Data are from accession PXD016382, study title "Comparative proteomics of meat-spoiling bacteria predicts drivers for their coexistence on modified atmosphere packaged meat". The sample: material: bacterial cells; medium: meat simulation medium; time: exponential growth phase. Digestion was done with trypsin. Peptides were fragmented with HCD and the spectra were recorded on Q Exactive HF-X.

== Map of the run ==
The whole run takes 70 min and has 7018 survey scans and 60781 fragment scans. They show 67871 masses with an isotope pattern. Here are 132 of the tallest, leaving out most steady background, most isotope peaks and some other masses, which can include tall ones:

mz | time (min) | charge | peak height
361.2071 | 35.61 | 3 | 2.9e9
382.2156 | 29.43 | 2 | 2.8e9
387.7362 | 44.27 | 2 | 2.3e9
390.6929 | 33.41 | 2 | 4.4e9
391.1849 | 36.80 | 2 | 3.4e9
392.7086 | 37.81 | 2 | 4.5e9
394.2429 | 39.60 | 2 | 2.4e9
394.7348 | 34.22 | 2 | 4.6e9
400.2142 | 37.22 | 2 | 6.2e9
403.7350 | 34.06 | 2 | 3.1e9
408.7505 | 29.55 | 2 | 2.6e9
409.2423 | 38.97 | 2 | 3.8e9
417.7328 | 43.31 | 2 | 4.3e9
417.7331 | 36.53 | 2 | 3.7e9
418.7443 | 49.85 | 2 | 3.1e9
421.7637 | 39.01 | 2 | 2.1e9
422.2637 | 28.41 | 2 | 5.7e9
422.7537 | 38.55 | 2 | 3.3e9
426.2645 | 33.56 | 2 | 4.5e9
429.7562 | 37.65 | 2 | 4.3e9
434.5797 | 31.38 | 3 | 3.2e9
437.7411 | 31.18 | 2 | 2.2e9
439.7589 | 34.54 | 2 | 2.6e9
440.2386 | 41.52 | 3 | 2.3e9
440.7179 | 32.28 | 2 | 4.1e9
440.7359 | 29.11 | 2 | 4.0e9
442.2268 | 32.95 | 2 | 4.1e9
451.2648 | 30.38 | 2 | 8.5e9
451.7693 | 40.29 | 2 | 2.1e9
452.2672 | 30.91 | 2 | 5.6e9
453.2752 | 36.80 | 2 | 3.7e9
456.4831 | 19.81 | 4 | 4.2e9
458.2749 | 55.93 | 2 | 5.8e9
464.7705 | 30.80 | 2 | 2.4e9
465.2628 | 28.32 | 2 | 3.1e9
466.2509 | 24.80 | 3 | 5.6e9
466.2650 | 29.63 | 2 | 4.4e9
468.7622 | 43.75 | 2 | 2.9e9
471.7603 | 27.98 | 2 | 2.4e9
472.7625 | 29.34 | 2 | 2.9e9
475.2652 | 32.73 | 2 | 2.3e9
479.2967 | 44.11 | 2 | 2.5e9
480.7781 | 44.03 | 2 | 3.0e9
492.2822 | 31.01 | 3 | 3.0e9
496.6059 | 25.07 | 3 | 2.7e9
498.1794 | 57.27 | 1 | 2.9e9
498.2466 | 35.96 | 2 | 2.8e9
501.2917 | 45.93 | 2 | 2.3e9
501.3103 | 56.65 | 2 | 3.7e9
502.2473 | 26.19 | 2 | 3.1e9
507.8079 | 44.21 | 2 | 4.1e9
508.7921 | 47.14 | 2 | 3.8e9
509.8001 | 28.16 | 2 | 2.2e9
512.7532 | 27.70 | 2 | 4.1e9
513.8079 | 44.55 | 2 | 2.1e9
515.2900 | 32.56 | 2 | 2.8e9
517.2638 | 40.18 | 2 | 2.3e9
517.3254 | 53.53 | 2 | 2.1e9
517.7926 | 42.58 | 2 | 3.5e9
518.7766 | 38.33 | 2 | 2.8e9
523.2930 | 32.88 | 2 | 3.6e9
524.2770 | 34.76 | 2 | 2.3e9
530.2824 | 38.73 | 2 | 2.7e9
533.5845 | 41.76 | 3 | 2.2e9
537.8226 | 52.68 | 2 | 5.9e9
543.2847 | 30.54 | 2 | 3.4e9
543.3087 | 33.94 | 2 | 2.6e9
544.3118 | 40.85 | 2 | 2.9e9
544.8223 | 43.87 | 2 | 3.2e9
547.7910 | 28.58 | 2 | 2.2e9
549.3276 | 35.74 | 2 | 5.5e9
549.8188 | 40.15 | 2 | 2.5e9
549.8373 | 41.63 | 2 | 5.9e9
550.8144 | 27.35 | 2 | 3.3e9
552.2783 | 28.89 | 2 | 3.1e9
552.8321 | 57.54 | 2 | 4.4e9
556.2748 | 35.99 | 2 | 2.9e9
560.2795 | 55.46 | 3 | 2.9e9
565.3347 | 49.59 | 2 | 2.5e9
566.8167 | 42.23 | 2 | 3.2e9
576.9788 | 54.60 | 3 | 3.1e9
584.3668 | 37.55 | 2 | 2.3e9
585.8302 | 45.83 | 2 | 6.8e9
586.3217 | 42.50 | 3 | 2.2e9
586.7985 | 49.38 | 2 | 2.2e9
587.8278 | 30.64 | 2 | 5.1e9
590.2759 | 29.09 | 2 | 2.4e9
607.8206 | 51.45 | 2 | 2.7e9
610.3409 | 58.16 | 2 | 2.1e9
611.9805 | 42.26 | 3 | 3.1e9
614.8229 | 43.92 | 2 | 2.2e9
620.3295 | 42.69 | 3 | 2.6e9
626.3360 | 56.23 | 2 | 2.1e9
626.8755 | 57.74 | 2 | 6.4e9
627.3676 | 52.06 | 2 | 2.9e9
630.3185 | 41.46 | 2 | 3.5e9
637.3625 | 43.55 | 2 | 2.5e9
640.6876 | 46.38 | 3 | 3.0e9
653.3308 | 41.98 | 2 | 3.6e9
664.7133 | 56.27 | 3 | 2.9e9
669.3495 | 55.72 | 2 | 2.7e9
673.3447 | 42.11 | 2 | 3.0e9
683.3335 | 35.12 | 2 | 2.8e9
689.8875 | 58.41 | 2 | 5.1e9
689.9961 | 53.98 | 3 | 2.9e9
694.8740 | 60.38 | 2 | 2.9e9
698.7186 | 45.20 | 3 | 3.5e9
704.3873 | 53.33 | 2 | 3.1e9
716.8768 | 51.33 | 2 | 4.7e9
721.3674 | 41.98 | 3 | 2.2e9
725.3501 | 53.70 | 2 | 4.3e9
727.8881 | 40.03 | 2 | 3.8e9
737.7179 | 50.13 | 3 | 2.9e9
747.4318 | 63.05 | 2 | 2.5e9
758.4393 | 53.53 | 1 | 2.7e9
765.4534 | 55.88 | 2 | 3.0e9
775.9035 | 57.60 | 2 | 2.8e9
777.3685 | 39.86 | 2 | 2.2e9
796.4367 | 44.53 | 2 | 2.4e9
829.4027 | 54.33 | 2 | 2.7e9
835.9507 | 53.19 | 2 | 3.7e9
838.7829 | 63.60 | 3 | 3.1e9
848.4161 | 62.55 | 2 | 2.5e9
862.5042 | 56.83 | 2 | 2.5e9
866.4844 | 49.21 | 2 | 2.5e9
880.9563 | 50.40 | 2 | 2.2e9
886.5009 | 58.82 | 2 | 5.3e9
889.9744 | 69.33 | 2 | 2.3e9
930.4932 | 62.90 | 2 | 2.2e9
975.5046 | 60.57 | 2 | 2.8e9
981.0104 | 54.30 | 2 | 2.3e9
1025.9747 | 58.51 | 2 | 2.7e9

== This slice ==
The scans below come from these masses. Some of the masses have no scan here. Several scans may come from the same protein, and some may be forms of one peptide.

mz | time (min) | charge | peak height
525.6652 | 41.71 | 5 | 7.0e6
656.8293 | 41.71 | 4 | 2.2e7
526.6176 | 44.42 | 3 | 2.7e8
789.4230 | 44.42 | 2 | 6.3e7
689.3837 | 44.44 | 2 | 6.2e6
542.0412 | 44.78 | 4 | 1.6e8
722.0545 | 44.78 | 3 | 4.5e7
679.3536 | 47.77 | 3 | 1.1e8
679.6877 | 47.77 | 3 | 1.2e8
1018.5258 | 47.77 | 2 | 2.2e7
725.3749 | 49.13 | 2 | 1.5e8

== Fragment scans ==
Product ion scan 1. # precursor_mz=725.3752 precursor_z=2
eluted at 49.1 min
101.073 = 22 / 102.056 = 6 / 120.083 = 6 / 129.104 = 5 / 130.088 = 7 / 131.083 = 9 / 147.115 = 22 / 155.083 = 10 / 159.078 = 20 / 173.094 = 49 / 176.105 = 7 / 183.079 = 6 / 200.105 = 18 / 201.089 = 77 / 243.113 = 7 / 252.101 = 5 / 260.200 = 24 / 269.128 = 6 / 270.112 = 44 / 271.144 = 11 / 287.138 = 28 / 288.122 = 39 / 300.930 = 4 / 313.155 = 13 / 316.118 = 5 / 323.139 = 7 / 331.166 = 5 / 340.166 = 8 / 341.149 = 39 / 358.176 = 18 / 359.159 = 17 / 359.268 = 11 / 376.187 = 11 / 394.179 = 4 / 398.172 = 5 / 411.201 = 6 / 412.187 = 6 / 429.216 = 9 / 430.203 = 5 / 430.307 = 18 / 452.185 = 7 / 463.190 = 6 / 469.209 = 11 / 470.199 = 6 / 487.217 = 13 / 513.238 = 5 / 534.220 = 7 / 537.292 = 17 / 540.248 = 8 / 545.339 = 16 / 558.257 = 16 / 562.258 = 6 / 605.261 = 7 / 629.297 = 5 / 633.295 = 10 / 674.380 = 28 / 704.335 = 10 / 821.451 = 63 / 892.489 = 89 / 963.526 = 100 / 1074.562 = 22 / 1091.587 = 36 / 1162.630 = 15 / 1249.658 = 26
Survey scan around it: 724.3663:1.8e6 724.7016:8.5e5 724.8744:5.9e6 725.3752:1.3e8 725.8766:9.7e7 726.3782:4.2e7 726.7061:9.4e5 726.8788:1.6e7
Candidate sequences: {"AESAQAAFEDAVIK": "99%"}
Source protein: Trigger factor (tig, A0AB35FYB7)
Matched peaks: 963.526 (y9); 892.489 (y8); 201.089 (b2); 821.451 (y7); 173.094 (a2); 270.112 (b3-H2O); 288.122 (b3); 341.149 (b4-H2O); 1091.587 (y10); 287.138 (SAQ internal); 674.380 (y6); 1249.658 (y12); 260.200 (y2); 1074.562 (y10-NH3); 147.115 (y1); 101.073 (Q immonium); 159.078 (SA internal); 200.105 (AQ internal); 430.307 (y4); 358.176 (SAQA internal); 359.159 (b4); 537.292 (y10-H2O^2); 545.339 (y5); 558.257 (b6); 1162.630 (y11); 487.217 (b5); 469.209 (b5-H2O); 359.268 (y3); 271.144 (AQA internal); 131.083 (SA-CO internal); 540.248 (b6-H2O); 130.088 (y1-NH3); 470.199 (b5-NH3); 120.083 (F immonium); 102.056 (E immonium); 269.128 (SAQ-H2O internal); 463.190 (AFED internal); 183.079 (b2-H2O); 129.104 (y1-H2O); 316.118 (EDA internal); 331.166 (a4); 629.297 (b7)

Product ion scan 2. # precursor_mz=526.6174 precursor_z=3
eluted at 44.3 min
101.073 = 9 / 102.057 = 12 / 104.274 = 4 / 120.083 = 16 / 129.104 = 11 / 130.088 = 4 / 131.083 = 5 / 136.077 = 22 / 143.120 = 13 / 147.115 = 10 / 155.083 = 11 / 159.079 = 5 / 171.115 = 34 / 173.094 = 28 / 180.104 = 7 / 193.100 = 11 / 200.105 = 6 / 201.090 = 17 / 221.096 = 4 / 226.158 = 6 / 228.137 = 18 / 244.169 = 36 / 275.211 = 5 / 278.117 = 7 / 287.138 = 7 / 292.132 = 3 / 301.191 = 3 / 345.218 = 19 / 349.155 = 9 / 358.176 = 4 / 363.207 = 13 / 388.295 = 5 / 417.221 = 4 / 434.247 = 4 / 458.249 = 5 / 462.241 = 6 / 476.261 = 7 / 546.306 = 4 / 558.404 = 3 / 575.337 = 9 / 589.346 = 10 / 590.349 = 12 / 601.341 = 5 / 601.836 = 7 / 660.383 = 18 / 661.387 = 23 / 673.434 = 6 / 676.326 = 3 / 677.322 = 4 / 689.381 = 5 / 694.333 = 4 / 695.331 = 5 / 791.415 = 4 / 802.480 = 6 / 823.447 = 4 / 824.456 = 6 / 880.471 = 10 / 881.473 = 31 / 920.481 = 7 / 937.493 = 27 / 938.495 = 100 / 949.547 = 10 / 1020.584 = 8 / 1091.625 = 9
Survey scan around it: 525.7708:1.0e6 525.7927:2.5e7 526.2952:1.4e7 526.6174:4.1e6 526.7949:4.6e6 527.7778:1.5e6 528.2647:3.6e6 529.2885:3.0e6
Against scan 1, the neutral mass is about 128.09 Da heavier. The peaks in common include scan 1's b2 and y1. Moved by the same mass: scan 1's y2 to 388.295 (y3 here), y4 to 558.404 (y5 here), y5 to 673.434 (y6 here), y6 to 802.480 (y7 here), y7 to 949.547 (y8 here).
Candidate sequences: {"AESAQAAFEDAVIKK": "99%"}
Source protein: Trigger factor (tig, A0AB35FYB7)
Matched peaks: 173.094 (a2); 201.090 (b2); 120.083 (F immonium); 102.057 (E immonium); 129.104 (y1-H2O); 949.547 (y8); 147.115 (y1); 1091.625 (y10); 101.073 (Q immonium); 1020.584 (y9); 287.138 (SAQ internal); 601.836 (y11-NH3^2); 802.480 (y7); 673.434 (y6); 689.381 (y13^2); 601.341 (y11-H2O^2); 275.211 (y2); 388.295 (y3); 130.088 (y1-NH3); 358.176 (SAQA internal); 558.404 (y5)
Another precursor seems to contribute: IGGYALMTPK [z=2] - 171.115 (b2); 228.137 (b3); 244.169 (y2); 345.218 (y3); 462.241 (b5); 476.261 (y4); 589.346 (y5); 660.383 (y6); 823.447 (y7); 880.471 (y8); 937.493 (y9)

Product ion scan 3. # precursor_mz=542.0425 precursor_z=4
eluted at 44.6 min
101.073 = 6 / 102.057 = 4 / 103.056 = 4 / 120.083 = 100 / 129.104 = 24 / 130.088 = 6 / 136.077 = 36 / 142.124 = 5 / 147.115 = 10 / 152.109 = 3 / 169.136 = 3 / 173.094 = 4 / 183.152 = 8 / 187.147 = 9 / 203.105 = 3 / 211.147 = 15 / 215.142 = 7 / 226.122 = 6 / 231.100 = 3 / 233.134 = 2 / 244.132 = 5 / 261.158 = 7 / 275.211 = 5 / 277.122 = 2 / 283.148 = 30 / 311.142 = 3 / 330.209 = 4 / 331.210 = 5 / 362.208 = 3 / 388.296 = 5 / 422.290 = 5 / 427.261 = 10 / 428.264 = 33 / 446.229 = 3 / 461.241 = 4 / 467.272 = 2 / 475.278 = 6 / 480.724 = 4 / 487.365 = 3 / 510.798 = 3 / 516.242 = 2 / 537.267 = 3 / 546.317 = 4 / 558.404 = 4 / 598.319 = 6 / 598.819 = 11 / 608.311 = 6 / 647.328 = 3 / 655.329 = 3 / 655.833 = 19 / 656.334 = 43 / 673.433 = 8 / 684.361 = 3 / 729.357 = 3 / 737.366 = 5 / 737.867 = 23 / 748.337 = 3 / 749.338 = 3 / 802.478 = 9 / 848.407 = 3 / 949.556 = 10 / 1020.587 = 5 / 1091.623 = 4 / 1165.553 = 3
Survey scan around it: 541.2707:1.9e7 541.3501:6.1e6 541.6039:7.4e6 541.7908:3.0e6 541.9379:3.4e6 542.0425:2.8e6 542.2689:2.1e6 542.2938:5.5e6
Candidate sequences: {"LTEDKAESAQAAFEDAVIKK as its M+1 isotope": "99%"}
Source protein: Trigger factor (tig, A0AB35FYB7)
Matched peaks: 120.083 (F immonium); 129.104 (y1-H2O); 147.115 (y1); 949.556 (y8); 187.147 (a2); 802.478 (y7); 673.433 (y6); 215.142 (b2); 130.088 (y1-NH3); 608.311 (b12^2); 101.073 (Q immonium); 475.278 (y8^2); 1020.587 (y9); 275.211 (y2); 388.296 (y3); 558.404 (y5); 546.317 (y10^2); 102.057 (E immonium); 1091.623 (y10); 510.798 (y9^2); 537.267 (b10^2); 684.361 (y19^3); 487.365 (y4)

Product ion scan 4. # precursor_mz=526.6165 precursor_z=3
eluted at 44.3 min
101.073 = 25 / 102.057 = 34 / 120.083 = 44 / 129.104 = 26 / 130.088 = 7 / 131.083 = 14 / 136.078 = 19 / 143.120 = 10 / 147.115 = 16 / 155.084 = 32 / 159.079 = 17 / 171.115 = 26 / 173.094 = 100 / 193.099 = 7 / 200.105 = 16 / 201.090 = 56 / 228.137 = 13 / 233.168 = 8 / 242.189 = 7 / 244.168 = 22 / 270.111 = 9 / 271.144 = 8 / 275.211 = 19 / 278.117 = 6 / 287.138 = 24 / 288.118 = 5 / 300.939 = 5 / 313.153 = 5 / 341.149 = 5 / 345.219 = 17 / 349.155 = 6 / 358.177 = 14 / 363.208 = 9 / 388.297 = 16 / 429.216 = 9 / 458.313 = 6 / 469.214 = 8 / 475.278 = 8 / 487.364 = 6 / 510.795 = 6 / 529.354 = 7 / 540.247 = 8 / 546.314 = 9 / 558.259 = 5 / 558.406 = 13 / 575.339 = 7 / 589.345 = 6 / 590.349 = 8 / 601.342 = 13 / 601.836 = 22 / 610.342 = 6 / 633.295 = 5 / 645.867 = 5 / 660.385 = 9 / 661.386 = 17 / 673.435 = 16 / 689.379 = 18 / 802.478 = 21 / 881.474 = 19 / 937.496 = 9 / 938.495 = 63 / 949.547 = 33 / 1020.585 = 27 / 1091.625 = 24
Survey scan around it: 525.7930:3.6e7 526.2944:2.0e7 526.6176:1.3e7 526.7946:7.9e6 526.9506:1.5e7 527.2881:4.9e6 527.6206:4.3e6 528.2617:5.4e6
The same precursor as scan 2 and at about the same time. The peaks in common include scan 2's y3, y5, y6, y7, y8, y9, y10 and y13^2.
Candidate sequences: {"AESAQAAFEDAVIKK": "99%"}
Source protein: Trigger factor (tig, A0AB35FYB7)
Matched peaks: 173.094 (a2); 201.090 (b2); 120.083 (F immonium); 102.057 (E immonium); 949.547 (y8); 1020.585 (y9); 129.104 (y1-H2O); 101.073 (Q immonium); 1091.625 (y10); 287.138 (SAQ internal); 601.836 (y11-NH3^2); 802.478 (y7); 275.211 (y2); 689.379 (y13^2); 159.079 (SA internal); 673.435 (y6); 388.297 (y3); 147.115 (y1); 200.105 (AQ internal); 131.083 (SA-CO internal); 358.177 (SAQA internal); 601.342 (y11-H2O^2); 558.406 (y5); 546.314 (y10^2); 270.111 (b3-H2O); 475.278 (y8^2); 271.144 (AQA internal); 469.214 (b5-H2O); 540.247 (b6-H2O); 242.189 (IK internal); 130.088 (y1-NH3); 487.364 (y4); 510.795 (y9^2); 610.342 (y11^2); 558.259 (b6); 645.867 (y12^2); 341.149 (b4-H2O)
Another precursor seems to contribute: IGGYALMTPK [z=2] - 171.115 (b2); 228.137 (b3); 244.168 (y2); 345.219 (y3); 589.345 (y5); 660.385 (y6); 937.496 (y9)

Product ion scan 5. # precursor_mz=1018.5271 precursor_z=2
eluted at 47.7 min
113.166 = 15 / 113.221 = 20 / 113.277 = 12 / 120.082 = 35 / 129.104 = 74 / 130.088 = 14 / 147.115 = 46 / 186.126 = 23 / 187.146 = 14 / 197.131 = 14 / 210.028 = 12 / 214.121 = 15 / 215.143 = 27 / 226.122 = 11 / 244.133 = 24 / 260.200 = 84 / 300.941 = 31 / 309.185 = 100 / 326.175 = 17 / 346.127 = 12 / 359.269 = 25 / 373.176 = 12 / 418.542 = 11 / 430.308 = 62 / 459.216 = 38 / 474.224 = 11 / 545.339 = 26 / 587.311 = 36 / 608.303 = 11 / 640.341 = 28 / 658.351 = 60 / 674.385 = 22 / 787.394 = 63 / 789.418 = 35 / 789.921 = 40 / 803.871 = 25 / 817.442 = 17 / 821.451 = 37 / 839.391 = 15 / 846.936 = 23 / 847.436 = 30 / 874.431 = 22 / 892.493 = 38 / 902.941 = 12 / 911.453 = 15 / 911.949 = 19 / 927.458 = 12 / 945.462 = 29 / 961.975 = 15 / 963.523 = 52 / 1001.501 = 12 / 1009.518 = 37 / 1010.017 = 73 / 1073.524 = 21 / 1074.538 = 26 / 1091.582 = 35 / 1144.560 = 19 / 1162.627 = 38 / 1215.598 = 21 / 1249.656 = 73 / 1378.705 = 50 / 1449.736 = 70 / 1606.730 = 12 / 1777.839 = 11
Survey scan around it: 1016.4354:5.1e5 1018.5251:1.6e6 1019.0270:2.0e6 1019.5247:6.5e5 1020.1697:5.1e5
Relative to scan 1, this peptide measures about 586.30 Da heavier. Shared peaks include that scan's y5, y6, y7, y8, y9, y10, y11 and y12. Moved by the same mass: scan 1's b2 to 787.394 (b7 here), b3 to 874.431 (b8 here), b4 to 945.462 (b9 here), b5 to 1073.524 (b10 here), b6 to 1144.560 (b11 here).
Candidate sequences: {"LTEDKAESAQAAFEDAVIK": "99%"}
Source protein: Trigger factor (tig, A0AB35FYB7)
Matched peaks: 260.200 (y2); 129.104 (y1-H2O); 1010.017 (p-NH3^2); 1249.656 (y12); 1449.736 (y14); 787.394 (b7); 430.308 (y4); 658.351 (b6); 963.523 (y9); 1378.705 (y13); 147.115 (y1); 789.921 (y15^2 isotope); 892.493 (y8); 459.216 (b4); 1162.627 (y11); 821.451 (y7); 1009.518 (p-H2O^2); 587.311 (b5); 1091.582 (y10); 120.082 (F immonium); 789.418 (y15^2); 847.436 (y16^2 isotope); 945.462 (b9); 640.341 (b6-H2O); 215.143 (b2); 545.339 (y5); 359.269 (y3); 803.871 (b15^2); 244.133 (DK internal); 846.936 (y16^2); 874.431 (b8); 674.385 (y6); 1073.524 (b10); 1215.598 (b12); 1144.560 (b11); 911.949 (y17^2 isotope); 326.175 (b3-H2O); 911.453 (y17^2); 839.391 (b16^2); 961.975 (y18^2); 187.146 (a2); 130.088 (y1-NH3); 197.131 (b2-H2O); 927.458 (b9-H2O); 346.127 (TED internal); 902.941 (y17-NH3^2); 373.176 (EDK internal); 1606.730 (b15); 608.303 (b12^2); 474.224 (TEDK internal)

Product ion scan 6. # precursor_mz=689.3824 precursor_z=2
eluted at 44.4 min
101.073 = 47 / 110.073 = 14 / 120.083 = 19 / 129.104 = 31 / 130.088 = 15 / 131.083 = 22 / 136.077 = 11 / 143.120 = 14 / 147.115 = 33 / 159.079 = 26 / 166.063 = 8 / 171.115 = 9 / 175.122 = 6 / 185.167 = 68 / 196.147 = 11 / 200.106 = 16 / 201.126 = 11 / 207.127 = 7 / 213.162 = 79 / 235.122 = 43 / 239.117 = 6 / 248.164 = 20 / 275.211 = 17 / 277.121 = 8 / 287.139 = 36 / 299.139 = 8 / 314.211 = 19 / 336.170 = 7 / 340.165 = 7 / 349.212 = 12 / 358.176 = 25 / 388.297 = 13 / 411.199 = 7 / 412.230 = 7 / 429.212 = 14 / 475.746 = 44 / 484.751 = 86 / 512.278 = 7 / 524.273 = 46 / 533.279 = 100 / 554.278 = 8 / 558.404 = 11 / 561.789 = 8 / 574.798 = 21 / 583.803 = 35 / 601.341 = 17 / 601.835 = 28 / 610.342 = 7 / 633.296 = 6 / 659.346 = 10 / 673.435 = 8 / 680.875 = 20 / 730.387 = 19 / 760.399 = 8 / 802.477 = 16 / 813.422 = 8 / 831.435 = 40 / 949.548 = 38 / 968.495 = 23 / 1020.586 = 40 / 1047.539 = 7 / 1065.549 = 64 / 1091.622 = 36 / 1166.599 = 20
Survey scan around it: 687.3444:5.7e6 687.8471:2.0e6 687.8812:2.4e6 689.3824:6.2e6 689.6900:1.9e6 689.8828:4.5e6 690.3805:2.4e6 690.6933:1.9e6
Compared with scan 4, this peptide measures about 200.08 Da lighter. The two peak together, so the shorter may have broken off the longer in the ion source. Shared peaks include that scan's y3, y5, y6, y7, y8, y9, y10 and y11^2. Shifted by that mass: that scan's b6 to 358.176 (b4 here).
Candidate sequences: {"SAQAAFEDAVIKK": "99%"}
Source protein: Trigger factor (tig, A0AB35FYB7)
Matched peaks: 101.073 (Q immonium); 1020.586 (y9); 949.548 (y8); 1091.622 (y10); 287.139 (b3); 147.115 (y1); 129.104 (y1-H2O); 601.835 (y11-NH3^2); 159.079 (b2); 358.176 (b4); 131.083 (a2); 120.083 (F immonium); 601.341 (y11-H2O^2); 275.211 (y2); 802.477 (y7); 130.088 (y1-NH3); 429.212 (b5); 388.297 (y3); 558.404 (y5); 673.435 (y6); 610.342 (y11^2); 340.165 (b4-H2O); 411.199 (b5-H2O)

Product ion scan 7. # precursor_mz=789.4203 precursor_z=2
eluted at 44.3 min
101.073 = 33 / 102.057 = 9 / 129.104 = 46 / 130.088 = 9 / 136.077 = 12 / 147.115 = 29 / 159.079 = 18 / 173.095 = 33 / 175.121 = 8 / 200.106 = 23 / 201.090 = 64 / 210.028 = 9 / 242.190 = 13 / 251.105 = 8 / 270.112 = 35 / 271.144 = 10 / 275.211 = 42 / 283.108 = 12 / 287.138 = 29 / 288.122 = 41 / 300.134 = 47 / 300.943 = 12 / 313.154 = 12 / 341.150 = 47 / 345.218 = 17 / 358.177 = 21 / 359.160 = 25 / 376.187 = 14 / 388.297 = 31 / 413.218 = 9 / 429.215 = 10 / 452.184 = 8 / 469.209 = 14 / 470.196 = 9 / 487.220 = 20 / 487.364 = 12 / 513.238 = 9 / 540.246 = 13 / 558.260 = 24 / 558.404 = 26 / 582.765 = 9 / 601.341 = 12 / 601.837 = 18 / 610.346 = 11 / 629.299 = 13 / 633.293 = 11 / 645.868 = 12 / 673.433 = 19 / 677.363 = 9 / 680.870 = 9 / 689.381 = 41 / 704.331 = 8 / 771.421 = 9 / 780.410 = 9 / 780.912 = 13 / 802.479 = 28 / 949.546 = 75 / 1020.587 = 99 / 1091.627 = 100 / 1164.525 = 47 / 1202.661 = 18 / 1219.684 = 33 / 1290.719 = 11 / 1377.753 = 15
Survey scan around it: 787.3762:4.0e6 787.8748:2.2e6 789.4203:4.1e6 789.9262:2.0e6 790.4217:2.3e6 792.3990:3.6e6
The same neutral mass as scan 4, at another charge and at about the same time. The peaks in common include scan 4's y6, y7, y8, y9, y10, y11^2, y12^2 and y13^2.
Candidate sequences: {"AESAQAAFEDAVIKK": "99%"}
Source protein: Trigger factor (tig, A0AB35FYB7)
Matched peaks: 1091.627 (y10); 1020.587 (y9); 949.546 (y8); 201.090 (b2); 341.150 (b4-H2O); 129.104 (y1-H2O); 275.211 (y2); 689.381 (y13^2); 288.122 (b3); 270.112 (b3-H2O); 1219.684 (y11); 173.095 (a2); 101.073 (Q immonium); 388.297 (y3); 287.138 (SAQ internal); 147.115 (y1); 802.479 (y7); 558.404 (y5); 359.160 (b4); 558.260 (b6); 200.106 (AQ internal); 358.177 (SAQA internal); 487.220 (b5); 673.433 (y6); 1202.661 (y11-NH3); 601.837 (y11-NH3^2); 159.079 (SA internal); 1377.753 (y13); 469.209 (b5-H2O); 242.190 (IK internal); 629.299 (b7); 540.246 (b6-H2O); 780.912 (p-NH3^2); 645.868 (y12^2); 601.341 (y11-H2O^2); 487.364 (y4); 610.346 (y11^2); 1290.719 (y12); 271.144 (AQA internal); 680.870 (y13-NH3^2); 780.410 (p-H2O^2); 470.196 (b5-NH3); 102.057 (E immonium); 130.088 (y1-NH3)

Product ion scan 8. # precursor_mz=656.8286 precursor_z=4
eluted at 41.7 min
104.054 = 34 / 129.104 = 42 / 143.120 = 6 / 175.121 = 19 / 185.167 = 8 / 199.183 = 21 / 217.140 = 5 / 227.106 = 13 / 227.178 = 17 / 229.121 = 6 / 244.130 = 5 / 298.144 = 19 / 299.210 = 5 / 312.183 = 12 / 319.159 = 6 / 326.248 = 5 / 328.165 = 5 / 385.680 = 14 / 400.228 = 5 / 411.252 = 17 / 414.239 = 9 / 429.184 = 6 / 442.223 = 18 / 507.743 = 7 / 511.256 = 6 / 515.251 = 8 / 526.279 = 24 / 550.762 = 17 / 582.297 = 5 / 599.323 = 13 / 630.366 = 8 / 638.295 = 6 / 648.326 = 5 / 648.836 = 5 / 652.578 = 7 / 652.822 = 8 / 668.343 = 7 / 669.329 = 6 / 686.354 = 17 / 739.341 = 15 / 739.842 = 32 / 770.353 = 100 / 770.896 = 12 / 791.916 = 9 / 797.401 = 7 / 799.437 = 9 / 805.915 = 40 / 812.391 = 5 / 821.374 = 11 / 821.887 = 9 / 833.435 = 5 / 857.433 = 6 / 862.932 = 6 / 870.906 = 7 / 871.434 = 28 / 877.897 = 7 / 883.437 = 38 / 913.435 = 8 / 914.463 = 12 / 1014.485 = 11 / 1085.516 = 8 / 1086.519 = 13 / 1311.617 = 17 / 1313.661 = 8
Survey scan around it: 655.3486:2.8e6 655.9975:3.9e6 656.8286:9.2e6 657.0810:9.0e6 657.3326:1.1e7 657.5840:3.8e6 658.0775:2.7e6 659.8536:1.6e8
Candidate sequences: {"KAVDNASIDGDKVPEAMIDEDVHR": "99%"}
Source protein: Trigger factor (tig, A0AB35FYB7)
Matched peaks: 770.353 (y6); 805.915 (b16^2); 883.437 (y7); 104.054 (M immonium); 871.434 (b17^2); 526.279 (y4); 298.144 (PEA internal); 175.121 (y1); 442.223 (y7^2); 1311.617 (y11); 411.252 (y3); 686.354 (b7); 385.680 (y6^2); 227.106 (PE internal); 599.323 (b6); 1086.519 (b11); 914.463 (b9); 312.183 (y2); 1014.485 (y8); 799.437 (b8); 414.239 (b4); 913.435 (y16^2); 1085.516 (y9); 797.401 (b16-NH3^2); 652.578 (p-NH3^4); 668.343 (b7-H2O); 507.743 (y8^2); 229.121 (ID internal); 319.159 (y5-H2O^2); 669.329 (b7-NH3); 638.295 (y5-NH3); 511.256 (b5-NH3); 429.184 (PEAM internal); 400.228 (b8^2); 328.165 (y5^2); 582.297 (b6-NH3); 648.836 (b13-NH3^2); 244.130 (DK internal); 299.210 (b3)

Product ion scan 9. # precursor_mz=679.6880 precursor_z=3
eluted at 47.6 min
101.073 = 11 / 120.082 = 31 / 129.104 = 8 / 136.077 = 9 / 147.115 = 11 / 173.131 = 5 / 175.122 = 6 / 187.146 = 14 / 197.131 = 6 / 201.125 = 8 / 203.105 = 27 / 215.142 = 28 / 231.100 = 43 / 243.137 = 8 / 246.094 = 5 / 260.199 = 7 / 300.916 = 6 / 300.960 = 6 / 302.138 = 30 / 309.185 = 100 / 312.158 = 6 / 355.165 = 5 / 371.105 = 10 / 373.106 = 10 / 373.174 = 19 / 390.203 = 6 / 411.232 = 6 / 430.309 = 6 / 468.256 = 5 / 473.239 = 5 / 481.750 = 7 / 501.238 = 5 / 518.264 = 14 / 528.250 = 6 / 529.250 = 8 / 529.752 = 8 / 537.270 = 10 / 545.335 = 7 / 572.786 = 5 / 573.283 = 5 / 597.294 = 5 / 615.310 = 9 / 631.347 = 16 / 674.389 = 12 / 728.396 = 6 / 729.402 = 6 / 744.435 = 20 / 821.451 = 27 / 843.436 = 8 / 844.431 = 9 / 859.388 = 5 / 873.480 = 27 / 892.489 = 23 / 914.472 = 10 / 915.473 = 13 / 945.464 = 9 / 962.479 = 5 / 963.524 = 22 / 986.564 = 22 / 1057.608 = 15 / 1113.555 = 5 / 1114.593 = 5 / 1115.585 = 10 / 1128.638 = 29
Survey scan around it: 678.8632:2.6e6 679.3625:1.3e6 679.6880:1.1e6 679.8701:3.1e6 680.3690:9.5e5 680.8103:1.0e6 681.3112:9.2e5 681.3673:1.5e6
Candidate sequences: {"LTEDKAESAQAAFEDAVIK as its M+1 isotope": "99%"}
Source protein: Trigger factor (tig, A0AB35FYB7)
Matched peaks: 120.082 (F immonium); 215.142 (b2); 821.451 (y7); 892.489 (y8); 963.524 (y9); 373.174 (EDK internal); 187.146 (a2); 147.115 (y1); 101.073 (Q immonium); 537.270 (b10^2); 945.464 (b9); 129.104 (y1-H2O); 260.199 (y2); 545.335 (y5); 411.232 (y7^2); 197.131 (b2-H2O); 430.309 (y4); 573.283 (b11^2 isotope); 473.239 (b9^2); 572.786 (b11^2); 355.165 (EDK-H2O internal)

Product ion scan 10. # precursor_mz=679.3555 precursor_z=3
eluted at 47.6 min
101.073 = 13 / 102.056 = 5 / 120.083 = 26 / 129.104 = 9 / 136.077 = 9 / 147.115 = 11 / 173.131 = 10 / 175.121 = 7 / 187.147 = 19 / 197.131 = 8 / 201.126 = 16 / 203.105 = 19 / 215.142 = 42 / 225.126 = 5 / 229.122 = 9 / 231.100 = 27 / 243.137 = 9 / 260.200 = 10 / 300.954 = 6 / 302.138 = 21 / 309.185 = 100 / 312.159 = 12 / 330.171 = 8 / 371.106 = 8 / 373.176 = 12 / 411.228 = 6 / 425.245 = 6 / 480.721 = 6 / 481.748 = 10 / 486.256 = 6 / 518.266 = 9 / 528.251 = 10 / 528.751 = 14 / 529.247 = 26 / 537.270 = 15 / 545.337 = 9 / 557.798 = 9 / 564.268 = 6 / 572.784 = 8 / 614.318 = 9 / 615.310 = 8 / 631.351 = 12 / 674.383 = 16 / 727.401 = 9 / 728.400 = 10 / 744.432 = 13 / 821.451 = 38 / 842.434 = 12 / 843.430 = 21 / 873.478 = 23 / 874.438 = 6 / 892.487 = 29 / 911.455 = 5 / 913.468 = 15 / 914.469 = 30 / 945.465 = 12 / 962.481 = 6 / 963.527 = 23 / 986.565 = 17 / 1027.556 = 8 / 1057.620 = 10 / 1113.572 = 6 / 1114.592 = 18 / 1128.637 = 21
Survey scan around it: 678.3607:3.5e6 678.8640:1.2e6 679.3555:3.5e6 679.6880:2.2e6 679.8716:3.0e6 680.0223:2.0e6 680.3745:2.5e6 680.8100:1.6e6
Same neutral mass as scan 5, at another charge and at about the same time. Shared peaks include scan 5's y1, y2, y5, y6, y7, y8, y9 and y17^2.
Candidate sequences: {"LTEDKAESAQAAFEDAVIK": "99%"}
Source protein: Trigger factor (tig, A0AB35FYB7)
Matched peaks: 215.142 (b2); 821.451 (y7); 892.487 (y8); 120.083 (F immonium); 963.527 (y9); 187.147 (a2); 674.383 (y6); 537.270 (b10^2); 528.751 (b10-NH3^2); 101.073 (Q immonium); 945.465 (b9); 147.115 (y1); 260.200 (y2); 129.104 (y1-H2O); 545.337 (y5); 197.131 (b2-H2O); 572.784 (b11^2); 564.268 (b11-NH3^2); 411.228 (y7^2); 911.455 (y17^2); 102.056 (E immonium)
Another precursor seems to contribute: TEAALELIQQDK [z=2] - 231.100 (b2); 302.138 (b3); 373.176 (b4); 518.266 (y4); 615.310 (b6); 631.351 (y5); 744.432 (y6); 873.478 (y7); 986.565 (y8); 1128.637 (y10)

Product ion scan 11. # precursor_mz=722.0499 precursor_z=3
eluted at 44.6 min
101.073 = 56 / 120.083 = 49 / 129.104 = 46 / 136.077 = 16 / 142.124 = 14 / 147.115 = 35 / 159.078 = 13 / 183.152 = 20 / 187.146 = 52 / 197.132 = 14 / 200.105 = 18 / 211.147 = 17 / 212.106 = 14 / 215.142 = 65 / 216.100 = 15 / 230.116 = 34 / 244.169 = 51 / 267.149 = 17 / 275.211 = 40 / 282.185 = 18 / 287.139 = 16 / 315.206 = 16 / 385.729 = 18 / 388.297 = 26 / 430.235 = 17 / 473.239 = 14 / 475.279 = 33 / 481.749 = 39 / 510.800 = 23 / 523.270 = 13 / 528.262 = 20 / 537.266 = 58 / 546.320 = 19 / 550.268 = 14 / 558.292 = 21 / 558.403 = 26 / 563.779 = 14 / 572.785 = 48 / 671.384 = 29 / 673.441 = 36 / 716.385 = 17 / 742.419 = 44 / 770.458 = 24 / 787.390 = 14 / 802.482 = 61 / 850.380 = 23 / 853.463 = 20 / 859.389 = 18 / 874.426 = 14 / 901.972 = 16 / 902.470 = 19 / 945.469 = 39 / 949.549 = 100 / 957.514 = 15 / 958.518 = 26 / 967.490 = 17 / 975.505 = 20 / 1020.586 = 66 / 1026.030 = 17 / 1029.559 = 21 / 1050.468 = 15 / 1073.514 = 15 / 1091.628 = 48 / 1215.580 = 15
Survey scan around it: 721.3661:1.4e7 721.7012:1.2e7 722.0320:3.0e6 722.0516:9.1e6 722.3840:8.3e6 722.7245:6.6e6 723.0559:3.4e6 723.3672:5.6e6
Compared with scan 10, the neutral mass is about 128.08 Da heavier. Shared peaks include that scan's b2, b9, b10^2, b11^2 and y1. Moved by the same mass, divided by the ion's charge: that scan's y6 to 802.482 (y7 here), y7 to 949.549 (y8 here), y7^2 to 475.279 (y8^2 here), y8 to 1020.586 (y9 here), y9 to 1091.628 (y10 here).
Candidate sequences: {"LTEDKAESAQAAFEDAVIKK": "99%"}
Source protein: Trigger factor (tig, A0AB35FYB7)
Matched peaks: 949.549 (y8); 1020.586 (y9); 215.142 (b2); 802.482 (y7); 537.266 (b10^2); 101.073 (Q immonium); 187.146 (a2); 120.083 (F immonium); 1091.628 (y10); 572.785 (b11^2); 129.104 (y1-H2O); 275.211 (y2); 945.469 (b9); 673.441 (y6); 147.115 (y1); 475.279 (y8^2); 388.297 (y3); 558.403 (y5); 510.800 (y9^2); 975.505 (y18^2); 528.262 (b10-H2O^2); 853.463 (y16^2); 902.470 (y17-NH3^2); 546.320 (y10^2); 200.105 (AQ internal); 1026.030 (y19^2); 716.385 (p-NH3^3); 901.972 (y17-H2O^2); 287.139 (SAQ internal); 1073.514 (b10); 197.132 (b2-H2O); 473.239 (b9^2); 787.390 (b7); 874.426 (b8); 563.779 (b11-H2O^2); 159.078 (SA internal)
Another precursor seems to contribute: AGTMTTVHAYTASQALQDAPK [z=3] - 230.116 (b3); 244.169 (y2); 315.206 (y3); 430.235 (y4); 558.292 (y5); 671.384 (y6); 742.419 (y7); 957.514 (y9)

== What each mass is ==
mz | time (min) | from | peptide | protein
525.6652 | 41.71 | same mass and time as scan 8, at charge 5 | KAVDNASIDGDKVPEAMIDEDVHR | tig
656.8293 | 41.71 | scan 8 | KAVDNASIDGDKVPEAMIDEDVHR | tig
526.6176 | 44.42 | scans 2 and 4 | AESAQAAFEDAVIKK | tig
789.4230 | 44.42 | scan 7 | AESAQAAFEDAVIKK | tig
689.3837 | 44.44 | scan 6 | SAQAAFEDAVIKK | tig
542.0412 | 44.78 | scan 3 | LTEDKAESAQAAFEDAVIKK as its M+1 isotope | tig
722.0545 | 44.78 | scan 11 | LTEDKAESAQAAFEDAVIKK | tig
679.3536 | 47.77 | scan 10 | LTEDKAESAQAAFEDAVIK | tig
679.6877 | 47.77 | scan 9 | LTEDKAESAQAAFEDAVIK as its M+1 isotope | tig
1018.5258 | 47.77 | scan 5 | LTEDKAESAQAAFEDAVIK | tig
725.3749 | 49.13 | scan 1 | AESAQAAFEDAVIK | tig

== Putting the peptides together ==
- Scans 1, 2, 3, 4, 5, 6, 7, 8, 9, 10 and 11: 6 peptides of Trigger factor (tig, A0AB35FYB7). These scans cover residues 278-320 of its 431 residues.